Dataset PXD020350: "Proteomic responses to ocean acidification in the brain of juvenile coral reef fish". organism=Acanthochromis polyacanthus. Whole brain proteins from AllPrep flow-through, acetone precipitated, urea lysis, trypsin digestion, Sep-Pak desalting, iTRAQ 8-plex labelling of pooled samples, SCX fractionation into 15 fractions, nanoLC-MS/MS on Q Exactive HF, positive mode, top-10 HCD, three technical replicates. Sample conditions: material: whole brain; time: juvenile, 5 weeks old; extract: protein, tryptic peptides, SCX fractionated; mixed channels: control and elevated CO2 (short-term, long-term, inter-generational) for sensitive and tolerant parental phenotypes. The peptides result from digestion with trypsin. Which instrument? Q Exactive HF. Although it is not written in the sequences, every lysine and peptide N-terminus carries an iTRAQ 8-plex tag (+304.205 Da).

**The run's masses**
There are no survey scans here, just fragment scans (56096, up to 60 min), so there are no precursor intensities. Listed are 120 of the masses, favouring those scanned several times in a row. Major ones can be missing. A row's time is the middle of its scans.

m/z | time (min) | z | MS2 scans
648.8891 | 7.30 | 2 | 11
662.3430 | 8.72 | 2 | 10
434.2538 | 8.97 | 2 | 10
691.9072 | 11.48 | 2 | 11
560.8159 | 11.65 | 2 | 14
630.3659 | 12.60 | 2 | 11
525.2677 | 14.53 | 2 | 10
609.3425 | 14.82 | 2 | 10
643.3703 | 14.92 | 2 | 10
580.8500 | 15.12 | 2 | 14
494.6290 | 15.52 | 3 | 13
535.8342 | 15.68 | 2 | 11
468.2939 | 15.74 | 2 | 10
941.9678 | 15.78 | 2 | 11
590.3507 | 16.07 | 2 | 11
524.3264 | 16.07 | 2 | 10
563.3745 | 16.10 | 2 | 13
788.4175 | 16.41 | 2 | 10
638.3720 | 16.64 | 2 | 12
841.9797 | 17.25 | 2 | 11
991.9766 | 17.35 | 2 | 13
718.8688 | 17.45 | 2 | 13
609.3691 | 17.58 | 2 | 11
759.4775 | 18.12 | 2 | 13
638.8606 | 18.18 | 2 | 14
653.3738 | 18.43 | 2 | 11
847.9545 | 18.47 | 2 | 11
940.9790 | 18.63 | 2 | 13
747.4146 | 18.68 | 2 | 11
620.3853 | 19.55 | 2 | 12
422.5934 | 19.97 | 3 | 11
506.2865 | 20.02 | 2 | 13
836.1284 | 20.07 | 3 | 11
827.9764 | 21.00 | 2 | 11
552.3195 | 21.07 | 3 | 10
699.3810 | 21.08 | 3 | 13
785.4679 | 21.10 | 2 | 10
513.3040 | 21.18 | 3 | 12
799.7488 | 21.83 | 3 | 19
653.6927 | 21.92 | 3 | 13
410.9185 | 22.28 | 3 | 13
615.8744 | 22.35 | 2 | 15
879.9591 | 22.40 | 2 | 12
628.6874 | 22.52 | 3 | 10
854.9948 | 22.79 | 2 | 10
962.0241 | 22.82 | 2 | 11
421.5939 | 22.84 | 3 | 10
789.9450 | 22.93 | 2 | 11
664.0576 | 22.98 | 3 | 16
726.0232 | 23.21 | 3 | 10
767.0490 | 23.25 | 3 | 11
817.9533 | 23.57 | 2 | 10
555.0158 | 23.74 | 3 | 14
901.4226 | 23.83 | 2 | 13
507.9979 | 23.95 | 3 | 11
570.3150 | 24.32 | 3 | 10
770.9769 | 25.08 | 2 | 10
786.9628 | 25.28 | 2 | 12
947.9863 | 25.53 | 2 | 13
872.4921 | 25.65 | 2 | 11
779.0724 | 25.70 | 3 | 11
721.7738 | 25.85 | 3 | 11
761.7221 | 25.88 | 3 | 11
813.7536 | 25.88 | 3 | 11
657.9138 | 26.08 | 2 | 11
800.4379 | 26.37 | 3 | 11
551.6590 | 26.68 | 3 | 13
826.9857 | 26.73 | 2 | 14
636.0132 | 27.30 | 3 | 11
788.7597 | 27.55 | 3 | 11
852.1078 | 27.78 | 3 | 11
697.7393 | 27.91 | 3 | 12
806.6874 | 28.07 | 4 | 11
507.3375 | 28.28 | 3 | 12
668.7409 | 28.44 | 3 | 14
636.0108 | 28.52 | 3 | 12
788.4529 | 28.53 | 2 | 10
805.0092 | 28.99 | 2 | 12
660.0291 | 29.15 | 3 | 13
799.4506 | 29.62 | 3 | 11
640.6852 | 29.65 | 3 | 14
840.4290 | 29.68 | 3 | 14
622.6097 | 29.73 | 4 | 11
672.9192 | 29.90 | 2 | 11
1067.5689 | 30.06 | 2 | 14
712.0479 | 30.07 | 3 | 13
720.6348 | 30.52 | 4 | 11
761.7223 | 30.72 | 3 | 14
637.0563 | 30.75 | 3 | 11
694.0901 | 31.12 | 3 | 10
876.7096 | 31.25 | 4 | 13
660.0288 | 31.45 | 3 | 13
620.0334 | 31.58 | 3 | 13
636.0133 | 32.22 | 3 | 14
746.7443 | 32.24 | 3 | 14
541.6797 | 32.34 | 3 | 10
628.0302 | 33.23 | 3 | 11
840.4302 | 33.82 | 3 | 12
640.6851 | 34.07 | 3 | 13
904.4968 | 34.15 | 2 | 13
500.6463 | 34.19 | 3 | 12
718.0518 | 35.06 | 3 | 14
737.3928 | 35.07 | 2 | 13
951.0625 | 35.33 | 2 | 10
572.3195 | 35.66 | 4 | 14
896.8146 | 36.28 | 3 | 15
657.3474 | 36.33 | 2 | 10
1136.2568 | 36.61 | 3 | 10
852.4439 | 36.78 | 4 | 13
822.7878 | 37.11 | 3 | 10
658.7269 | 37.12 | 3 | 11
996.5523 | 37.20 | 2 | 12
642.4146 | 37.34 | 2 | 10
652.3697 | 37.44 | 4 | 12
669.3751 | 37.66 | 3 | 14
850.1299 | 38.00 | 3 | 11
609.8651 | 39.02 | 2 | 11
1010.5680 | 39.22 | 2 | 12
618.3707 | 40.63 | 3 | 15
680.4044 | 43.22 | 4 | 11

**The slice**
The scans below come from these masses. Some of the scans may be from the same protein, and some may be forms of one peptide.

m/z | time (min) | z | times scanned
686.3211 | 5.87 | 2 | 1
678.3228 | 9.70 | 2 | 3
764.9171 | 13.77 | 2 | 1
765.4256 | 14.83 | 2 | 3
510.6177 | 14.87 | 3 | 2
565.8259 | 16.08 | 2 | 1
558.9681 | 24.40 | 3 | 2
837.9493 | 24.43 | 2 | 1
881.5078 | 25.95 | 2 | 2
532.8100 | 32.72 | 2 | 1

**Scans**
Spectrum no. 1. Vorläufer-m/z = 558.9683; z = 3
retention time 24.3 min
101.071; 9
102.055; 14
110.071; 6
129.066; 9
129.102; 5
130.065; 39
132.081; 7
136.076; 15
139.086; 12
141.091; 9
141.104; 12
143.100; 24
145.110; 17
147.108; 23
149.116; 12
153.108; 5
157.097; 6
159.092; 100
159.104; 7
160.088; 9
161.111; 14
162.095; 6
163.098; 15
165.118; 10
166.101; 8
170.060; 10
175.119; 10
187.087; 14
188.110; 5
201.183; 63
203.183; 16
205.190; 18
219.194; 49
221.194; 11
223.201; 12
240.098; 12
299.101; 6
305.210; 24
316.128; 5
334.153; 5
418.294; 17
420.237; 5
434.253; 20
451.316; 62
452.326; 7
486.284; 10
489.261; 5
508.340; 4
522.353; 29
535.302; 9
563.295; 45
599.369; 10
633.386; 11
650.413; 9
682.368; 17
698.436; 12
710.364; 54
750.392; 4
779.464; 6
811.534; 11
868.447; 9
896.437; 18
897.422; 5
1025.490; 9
Explained peaks:
ion	m/z
immonium Q	101.07
immonium E	102.06
immonium W	159.09
whole tag	305.21
b1	434.25
y1	451.32
y2	522.35
a2	535.30
b2	563.30
y3-NH3	633.39
y3	650.41
a3	682.37
b3	710.36
y4	779.46
a4	868.45
b4	896.44
b5	1025.49
Assignment: EEFWEQAK - 99%
From: Drebrin (A0A3Q1ETB4)

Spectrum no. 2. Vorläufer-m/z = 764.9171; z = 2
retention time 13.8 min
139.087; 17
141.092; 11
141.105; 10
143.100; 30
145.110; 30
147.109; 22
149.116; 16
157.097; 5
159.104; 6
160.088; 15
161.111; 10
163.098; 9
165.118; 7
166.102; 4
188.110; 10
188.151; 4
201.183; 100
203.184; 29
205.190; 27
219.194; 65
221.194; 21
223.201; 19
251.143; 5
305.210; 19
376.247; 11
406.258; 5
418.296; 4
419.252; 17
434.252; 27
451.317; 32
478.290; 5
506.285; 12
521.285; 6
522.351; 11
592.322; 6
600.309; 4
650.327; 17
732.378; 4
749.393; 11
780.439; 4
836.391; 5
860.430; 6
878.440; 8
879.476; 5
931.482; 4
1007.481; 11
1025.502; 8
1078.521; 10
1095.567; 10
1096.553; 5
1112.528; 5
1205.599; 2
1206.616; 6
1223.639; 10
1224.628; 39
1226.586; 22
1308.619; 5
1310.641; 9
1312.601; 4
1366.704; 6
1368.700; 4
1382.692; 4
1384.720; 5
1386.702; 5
Explained peaks:
ion	m/z
whole tag	305.21
a1	406.26
b1	434.25
y1	451.32
b2	521.29
y2	522.35
b3	650.33
b4	749.39
y4	780.44
b5-H2O	860.43
b5	878.44
b6	1007.48
b7	1078.52
y7	1095.57
Assignment: ESEVEEAK - 99%
From: Drebrin (A0A3Q1ETB4)

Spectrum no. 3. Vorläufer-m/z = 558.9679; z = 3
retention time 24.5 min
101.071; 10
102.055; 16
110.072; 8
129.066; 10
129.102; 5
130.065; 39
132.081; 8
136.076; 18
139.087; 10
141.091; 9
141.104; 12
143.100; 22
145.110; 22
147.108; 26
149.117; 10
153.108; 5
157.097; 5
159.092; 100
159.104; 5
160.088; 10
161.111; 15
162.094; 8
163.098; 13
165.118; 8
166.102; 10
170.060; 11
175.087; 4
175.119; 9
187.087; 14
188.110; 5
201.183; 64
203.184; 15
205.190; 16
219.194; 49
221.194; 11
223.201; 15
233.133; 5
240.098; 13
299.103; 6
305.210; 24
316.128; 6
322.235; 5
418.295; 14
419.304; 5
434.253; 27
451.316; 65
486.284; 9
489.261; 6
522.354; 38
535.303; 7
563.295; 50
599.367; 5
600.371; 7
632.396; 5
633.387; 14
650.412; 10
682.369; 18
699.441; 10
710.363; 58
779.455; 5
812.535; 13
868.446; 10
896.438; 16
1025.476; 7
Same precursor as scan 1 and at about the same time. The peaks in common include scan 1's b2, b3, b4, b5, y1, y2, y3 and y4.
Explained peaks:
ion	m/z
immonium Q	101.07
immonium E	102.06
immonium W	159.09
whole tag	305.21
b1	434.25
y1	451.32
y2	522.35
a2	535.30
b2	563.30
y3-NH3	633.39
y3	650.41
a3	682.37
b3	710.36
y4	779.46
a4	868.45
b4	896.44
b5	1025.48
Assignment: EEFWEQAK - 99%
From: Drebrin (A0A3Q1ETB4)

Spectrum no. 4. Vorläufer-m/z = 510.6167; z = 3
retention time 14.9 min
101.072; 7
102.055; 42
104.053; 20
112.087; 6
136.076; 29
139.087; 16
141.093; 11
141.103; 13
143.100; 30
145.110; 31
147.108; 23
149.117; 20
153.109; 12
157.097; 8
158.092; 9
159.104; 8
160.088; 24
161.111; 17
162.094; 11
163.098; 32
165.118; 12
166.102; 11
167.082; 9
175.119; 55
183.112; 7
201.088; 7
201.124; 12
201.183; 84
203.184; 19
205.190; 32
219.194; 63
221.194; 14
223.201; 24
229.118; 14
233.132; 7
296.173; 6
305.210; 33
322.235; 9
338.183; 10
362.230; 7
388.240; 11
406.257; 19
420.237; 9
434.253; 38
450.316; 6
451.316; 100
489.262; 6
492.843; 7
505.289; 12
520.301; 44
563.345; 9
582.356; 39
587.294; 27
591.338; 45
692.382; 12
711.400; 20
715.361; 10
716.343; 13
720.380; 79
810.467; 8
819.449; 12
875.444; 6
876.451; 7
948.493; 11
Explained peaks:
ion	m/z
immonium E	102.06
immonium M	104.05
whole tag	305.21
b1	406.26
y1	451.32
b2	520.30
a3	563.35
y2	582.36
b3	591.34
a4	692.38
y3	711.40
b4	720.38
y4	810.47
b5	819.45
b6	948.49
Assignment: TNAEVEMK - 99%
From: Drebrin (A0A3Q1ETB4)

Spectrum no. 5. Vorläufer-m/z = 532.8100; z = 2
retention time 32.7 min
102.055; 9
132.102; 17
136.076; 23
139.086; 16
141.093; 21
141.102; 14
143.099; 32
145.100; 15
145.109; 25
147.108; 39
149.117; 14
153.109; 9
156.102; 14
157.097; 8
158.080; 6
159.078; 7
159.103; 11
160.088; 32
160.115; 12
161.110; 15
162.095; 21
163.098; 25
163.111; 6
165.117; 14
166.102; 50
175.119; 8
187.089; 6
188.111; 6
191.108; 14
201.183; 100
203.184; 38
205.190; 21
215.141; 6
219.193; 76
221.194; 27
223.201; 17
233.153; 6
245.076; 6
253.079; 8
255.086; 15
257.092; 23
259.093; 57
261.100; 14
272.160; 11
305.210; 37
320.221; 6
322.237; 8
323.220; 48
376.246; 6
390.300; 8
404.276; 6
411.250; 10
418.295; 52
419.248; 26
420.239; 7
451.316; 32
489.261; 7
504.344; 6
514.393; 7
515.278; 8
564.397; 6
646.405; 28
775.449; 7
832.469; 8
Explained peaks:
ion	m/z
immonium E	102.06
y1	132.10
y2-H2O	215.14
y2	233.15
y3-H2O	272.16
whole tag	305.21
a1	390.30
b1	418.30
b3	646.41
b4	775.45
b5	832.47
Assignment: LLDEGTL - 55%
From: Tumor necrosis factor, alpha-induced protein 8-like 3 (A0A3Q1GJG1), if the peptide is right

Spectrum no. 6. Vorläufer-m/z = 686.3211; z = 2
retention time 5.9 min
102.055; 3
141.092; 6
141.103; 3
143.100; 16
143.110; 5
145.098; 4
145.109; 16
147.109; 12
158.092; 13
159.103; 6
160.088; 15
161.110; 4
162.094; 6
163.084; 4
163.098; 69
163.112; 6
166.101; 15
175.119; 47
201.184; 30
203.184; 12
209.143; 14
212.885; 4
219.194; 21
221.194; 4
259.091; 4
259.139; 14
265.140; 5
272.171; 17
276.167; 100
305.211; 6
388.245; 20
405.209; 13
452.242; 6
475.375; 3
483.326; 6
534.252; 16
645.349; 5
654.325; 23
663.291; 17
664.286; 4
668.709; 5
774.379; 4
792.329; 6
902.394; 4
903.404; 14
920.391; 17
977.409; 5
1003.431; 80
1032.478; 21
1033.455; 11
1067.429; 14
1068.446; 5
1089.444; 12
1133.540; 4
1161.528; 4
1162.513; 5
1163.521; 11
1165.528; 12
Explained peaks:
ion	m/z
immonium E	102.06
y1-NH3	158.09
y1	175.12
y2-NH3	259.14
y2	276.17
whole tag	305.21
y3	405.21
b1	452.24
y4	534.25
b3-CH4SO	645.35
parent-CH4SO++	654.33
y5	663.29
y6	792.33
y7-H2O	902.39
y7	920.39
b6-CH4SO	1032.48
Assignment: M(+15.99)QEEEETR - 99%
From: Drebrin (A0A3Q1ETB4)

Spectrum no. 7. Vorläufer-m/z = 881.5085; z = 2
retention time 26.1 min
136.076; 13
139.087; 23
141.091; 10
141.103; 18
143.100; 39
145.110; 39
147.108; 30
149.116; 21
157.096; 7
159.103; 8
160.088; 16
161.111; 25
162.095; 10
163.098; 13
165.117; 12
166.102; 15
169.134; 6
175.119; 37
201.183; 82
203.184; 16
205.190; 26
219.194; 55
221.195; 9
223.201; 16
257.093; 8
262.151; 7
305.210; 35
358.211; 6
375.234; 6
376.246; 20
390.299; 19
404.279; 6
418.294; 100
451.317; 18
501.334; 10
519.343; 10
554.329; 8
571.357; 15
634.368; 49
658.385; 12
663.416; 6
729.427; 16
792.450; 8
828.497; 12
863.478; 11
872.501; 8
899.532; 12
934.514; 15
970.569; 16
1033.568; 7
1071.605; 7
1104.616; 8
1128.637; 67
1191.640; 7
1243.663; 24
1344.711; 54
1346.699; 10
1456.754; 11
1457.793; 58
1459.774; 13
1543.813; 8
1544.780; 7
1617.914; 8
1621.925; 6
Explained peaks:
ion	m/z
y1	175.12
y2	262.15
whole tag	305.21
y3-NH3	358.21
y3	375.23
a1	390.30
b1	418.29
b2-H2O	501.33
b2	519.34
y5-NH3	554.33
y5	571.36
b3	634.37
y6	658.39
y7	729.43
b5	792.45
y8	828.50
b6	863.48
parent-H2O++	872.50
y9	899.53
b7	934.51
y10	970.57
b8	1033.57
y11	1071.61
b9	1104.62
y12	1128.64
b10	1191.64
y13	1243.66
y14	1344.71
Assignment: LTN(+0.98)GTAAVASPVLSR - 99%
From: Drebrin (A0A3Q1ETB4)

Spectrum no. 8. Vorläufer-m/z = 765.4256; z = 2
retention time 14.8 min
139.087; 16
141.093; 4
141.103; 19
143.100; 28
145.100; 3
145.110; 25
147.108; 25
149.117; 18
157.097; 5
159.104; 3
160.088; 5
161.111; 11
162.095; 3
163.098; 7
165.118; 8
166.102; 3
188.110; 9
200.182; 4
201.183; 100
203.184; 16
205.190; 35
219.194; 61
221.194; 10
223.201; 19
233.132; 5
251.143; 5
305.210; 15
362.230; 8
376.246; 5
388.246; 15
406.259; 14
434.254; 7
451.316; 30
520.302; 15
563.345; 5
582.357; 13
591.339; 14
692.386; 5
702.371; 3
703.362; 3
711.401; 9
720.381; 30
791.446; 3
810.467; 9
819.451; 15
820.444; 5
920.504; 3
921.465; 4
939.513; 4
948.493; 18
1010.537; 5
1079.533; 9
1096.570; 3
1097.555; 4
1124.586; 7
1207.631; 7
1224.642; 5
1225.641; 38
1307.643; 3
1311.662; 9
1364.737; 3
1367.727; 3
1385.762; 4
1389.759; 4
Same neutral mass as scan 4, at another charge and at about the same time. The peaks in common include scan 4's b3, b4, b5, b6, y1, y2, y3 and y4.
Explained peaks:
ion	m/z
whole tag	305.21
b1	406.26
y1	451.32
b2	520.30
a3	563.35
y2	582.36
b3	591.34
a4	692.39
b4-H2O	702.37
y3	711.40
b4	720.38
y4	810.47
b5	819.45
y5	939.51
b6	948.49
y6	1010.54
b7	1079.53
y7	1124.59
Assignment: TNAEVEMK - 99%
From: Drebrin (A0A3Q1ETB4)

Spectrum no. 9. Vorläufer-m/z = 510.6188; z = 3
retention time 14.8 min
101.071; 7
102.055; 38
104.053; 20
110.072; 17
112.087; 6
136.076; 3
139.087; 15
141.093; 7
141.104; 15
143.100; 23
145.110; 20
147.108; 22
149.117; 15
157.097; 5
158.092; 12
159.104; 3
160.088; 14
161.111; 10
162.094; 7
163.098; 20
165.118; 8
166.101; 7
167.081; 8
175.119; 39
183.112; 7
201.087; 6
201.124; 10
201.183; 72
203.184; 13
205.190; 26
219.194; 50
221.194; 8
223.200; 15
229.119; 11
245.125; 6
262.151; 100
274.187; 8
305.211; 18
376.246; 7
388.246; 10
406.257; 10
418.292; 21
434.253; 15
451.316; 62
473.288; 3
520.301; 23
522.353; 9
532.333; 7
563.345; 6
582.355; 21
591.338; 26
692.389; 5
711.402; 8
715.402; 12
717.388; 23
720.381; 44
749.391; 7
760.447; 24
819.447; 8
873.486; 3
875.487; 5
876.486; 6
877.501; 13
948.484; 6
Same neutral mass as scan 8, at another charge and at about the same time. Recurring here: scan 8's b2, b3, b4, b5, b6, y1, y2 and y3.
Explained peaks:
ion	m/z
immonium E	102.06
immonium M	104.05
whole tag	305.21
b1	406.26
y1	451.32
b2	520.30
a3	563.35
y2	582.36
b3	591.34
a4	692.39
y3	711.40
b4	720.38
b5	819.45
b6	948.48
Assignment: TNAEVEMK - 99%
From: Drebrin (A0A3Q1ETB4)

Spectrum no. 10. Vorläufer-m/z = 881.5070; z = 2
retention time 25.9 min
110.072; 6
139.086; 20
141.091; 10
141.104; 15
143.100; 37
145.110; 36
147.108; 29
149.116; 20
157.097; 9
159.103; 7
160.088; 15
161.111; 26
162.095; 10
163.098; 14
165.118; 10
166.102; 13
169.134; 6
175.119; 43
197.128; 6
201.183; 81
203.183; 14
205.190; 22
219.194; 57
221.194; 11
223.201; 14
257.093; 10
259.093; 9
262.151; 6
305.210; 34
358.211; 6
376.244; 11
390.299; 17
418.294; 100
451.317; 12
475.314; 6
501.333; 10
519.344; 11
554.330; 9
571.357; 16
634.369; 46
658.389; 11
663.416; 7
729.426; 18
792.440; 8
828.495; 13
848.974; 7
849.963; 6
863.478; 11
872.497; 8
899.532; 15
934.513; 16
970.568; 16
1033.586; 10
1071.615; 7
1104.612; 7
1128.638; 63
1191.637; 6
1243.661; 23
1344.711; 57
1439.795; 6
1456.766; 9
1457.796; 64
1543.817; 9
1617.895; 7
The same precursor as scan 7 and at about the same time. The peaks in common include that scan's y7, y8, y9, y10, y11, y12, y13 and y14.
Explained peaks:
ion	m/z
int PV-CO	169.13
y1	175.12
int PV	197.13
y2	262.15
whole tag	305.21
y3-NH3	358.21
a1	390.30
b1	418.29
b2-H2O	501.33
b2	519.34
y5-NH3	554.33
y5	571.36
b3	634.37
y6	658.39
y7	729.43
b5	792.44
y8	828.50
b6	863.48
parent-H2O++	872.50
y9	899.53
b7	934.51
y10	970.57
b8	1033.59
y11	1071.62
b9	1104.61
y12	1128.64
y13	1243.66
y14	1344.71
Assignment: LTN(+0.98)GTAAVASPVLSR - 99%
From: Drebrin (A0A3Q1ETB4)

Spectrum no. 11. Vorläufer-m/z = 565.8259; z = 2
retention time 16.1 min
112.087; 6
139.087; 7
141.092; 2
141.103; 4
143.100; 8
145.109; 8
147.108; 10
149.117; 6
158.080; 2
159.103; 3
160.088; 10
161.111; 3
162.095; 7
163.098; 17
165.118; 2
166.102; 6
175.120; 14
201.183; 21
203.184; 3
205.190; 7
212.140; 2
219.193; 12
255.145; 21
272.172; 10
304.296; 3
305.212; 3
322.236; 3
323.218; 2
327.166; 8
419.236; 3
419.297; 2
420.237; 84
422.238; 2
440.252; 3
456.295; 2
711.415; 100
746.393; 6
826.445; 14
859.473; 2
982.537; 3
Explained peaks:
ion	m/z
immonium R-NH3	112.09
y1	175.12
y2-NH3	255.15
y2	272.17
whole tag	305.21
int PSAA	327.17
b1	420.24
int PSAAL	440.25
y4	456.30
y7	711.42
b5	746.39
b6	859.47
Assignment: DPSAALPR - 98%
From: Drebrin (A0A3Q1ETB4)

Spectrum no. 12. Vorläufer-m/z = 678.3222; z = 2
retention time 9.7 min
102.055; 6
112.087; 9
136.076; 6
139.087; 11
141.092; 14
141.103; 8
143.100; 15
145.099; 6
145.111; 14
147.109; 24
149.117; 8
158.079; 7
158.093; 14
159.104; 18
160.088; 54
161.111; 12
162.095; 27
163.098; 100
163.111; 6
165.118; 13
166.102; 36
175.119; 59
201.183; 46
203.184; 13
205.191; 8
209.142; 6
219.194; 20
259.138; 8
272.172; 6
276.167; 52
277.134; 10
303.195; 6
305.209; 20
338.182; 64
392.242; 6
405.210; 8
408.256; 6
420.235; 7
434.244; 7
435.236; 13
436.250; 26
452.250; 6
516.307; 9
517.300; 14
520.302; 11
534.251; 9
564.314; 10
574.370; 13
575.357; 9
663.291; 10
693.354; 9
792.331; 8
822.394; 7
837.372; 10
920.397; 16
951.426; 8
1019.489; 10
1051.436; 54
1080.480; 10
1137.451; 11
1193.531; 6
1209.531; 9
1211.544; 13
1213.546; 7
Relative to scan 6, the neutral mass is about 16.00 Da lighter. The peaks in common include that scan's y1, y2, y3, y4, y5, y6 and y7. Moved by the same mass: scan 6's b1 to 436.25.
Explained peaks:
ion	m/z
immonium E	102.06
immonium R-NH3	112.09
y1-NH3	158.09
y1	175.12
y2-NH3	259.14
y2	276.17
y3	405.21
a1	408.26
b1	436.25
y4	534.25
b2	564.31
y5	663.29
b3	693.35
y6	792.33
b4	822.39
y7	920.40
b5	951.43
b6	1080.48
Assignment: MQEEEETR - 99%
From: Drebrin (A0A3Q1ETB4)

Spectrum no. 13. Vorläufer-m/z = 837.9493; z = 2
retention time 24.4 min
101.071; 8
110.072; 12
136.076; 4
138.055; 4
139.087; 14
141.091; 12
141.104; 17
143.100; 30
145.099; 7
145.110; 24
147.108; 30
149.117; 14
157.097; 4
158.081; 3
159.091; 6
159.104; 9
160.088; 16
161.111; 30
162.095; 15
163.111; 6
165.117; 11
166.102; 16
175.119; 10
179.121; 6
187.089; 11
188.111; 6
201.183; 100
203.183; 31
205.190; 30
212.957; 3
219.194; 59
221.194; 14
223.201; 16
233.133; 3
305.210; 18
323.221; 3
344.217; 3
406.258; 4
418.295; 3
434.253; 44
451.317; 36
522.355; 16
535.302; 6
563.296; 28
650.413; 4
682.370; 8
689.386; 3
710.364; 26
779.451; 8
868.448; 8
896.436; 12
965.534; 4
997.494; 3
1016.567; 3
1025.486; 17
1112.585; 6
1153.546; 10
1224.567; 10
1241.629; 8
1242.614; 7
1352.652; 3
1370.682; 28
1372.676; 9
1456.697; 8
The same neutral mass as scan 1, in a different charge state and at about the same time. Shared peaks include that scan's b2, b3, b4, b5, y1, y2, y3 and y4.
Explained peaks:
ion	m/z
immonium Q	101.07
immonium W	159.09
whole tag	305.21
a1	406.26
b1	434.25
y1	451.32
y2	522.36
a2	535.30
b2	563.30
y3	650.41
a3	682.37
b3	710.36
y4	779.45
a4	868.45
b4	896.44
y5	965.53
a5	997.49
b5	1025.49
y6	1112.59
b6	1153.55
b7	1224.57
y7	1241.63
Assignment: EEFWEQAK - 99%
From: Drebrin (A0A3Q1ETB4)

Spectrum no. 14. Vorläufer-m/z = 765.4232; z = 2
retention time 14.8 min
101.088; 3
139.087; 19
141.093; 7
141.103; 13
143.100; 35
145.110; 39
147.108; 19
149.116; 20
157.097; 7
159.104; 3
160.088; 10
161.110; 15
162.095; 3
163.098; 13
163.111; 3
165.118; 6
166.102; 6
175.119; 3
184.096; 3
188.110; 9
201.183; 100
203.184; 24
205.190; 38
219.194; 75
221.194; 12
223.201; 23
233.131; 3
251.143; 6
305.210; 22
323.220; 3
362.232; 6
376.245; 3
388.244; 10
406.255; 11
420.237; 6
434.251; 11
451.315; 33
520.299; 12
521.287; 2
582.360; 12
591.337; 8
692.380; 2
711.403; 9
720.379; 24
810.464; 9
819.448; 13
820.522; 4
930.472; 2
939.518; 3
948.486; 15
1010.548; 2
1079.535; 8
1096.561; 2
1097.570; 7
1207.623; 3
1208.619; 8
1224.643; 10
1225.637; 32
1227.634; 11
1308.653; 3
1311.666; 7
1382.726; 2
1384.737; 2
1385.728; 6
The same neutral mass as scan 9, in a different charge state and at about the same time. Recurring here: scan 9's b2, b3, b4, b5, b6, y1, y2 and y3.
Explained peaks:
ion	m/z
whole tag	305.21
b1	406.26
y1	451.32
b2	520.30
y2	582.36
b3	591.34
a4	692.38
y3	711.40
b4	720.38
y4	810.46
b5	819.45
b6-H2O	930.47
y5	939.52
b6	948.49
y6	1010.55
b7	1079.54
Assignment: TNAEVEMK - 99%
From: Drebrin (A0A3Q1ETB4)

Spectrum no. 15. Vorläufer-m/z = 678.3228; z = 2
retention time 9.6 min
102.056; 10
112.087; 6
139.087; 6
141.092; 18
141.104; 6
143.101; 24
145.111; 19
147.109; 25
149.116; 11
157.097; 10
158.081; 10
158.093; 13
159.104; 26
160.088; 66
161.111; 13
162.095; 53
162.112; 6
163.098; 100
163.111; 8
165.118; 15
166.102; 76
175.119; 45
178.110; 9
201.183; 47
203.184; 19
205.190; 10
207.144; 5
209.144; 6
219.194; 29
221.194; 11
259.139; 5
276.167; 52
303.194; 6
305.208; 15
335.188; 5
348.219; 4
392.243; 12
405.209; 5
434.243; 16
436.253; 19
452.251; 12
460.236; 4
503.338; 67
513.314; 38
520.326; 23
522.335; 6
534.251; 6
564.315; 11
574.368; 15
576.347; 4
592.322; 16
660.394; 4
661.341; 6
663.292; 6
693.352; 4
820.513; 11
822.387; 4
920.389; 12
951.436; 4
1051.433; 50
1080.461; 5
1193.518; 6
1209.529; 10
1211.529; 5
The same precursor as scan 12 and at about the same time. Shared peaks include scan 12's b4, b5, y1, y2, y3, y4, y5 and y7.
Explained peaks:
ion	m/z
immonium E	102.06
immonium R-NH3	112.09
y1-NH3	158.09
y1	175.12
y2-NH3	259.14
y2	276.17
y3	405.21
b1	436.25
y4	534.25
b2	564.32
y5	663.29
b3	693.35
b4	822.39
y7	920.39
b5	951.44
Assignment: MQEEEETR - 99%
From: Drebrin (A0A3Q1ETB4)

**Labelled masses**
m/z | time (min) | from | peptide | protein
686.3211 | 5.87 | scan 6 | M(+15.99)QEEEETR | Drebrin (A0A3Q1ETB4)
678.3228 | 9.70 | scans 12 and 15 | MQEEEETR | Drebrin (A0A3Q1ETB4)
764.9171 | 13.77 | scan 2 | ESEVEEAK | Drebrin (A0A3Q1ETB4)
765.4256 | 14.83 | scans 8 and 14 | TNAEVEMK | Drebrin (A0A3Q1ETB4)
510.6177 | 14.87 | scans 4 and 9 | TNAEVEMK | Drebrin (A0A3Q1ETB4)
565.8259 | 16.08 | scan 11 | DPSAALPR | Drebrin (A0A3Q1ETB4)
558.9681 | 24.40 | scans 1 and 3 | EEFWEQAK | Drebrin (A0A3Q1ETB4)
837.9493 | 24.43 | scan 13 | EEFWEQAK | Drebrin (A0A3Q1ETB4)
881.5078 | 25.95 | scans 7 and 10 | LTN(+0.98)GTAAVASPVLSR | Drebrin (A0A3Q1ETB4)
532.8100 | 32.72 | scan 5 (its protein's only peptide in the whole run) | LLDEGTL (uncertain) | Tumor necrosis factor, alpha-induced protein 8-like 3 (A0A3Q1GJG1), if the peptide is right (rests on one peptide)

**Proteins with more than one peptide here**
- Scans 1, 2, 3, 4, 6, 7, 8, 9, 10, 11, 12, 13, 14 and 15: 6 peptides of Drebrin (A0A3Q1ETB4). These scans cover residues 71-78, 132-146, 164-171, 176-183, 237-244 and 268-275 of its 571 residues.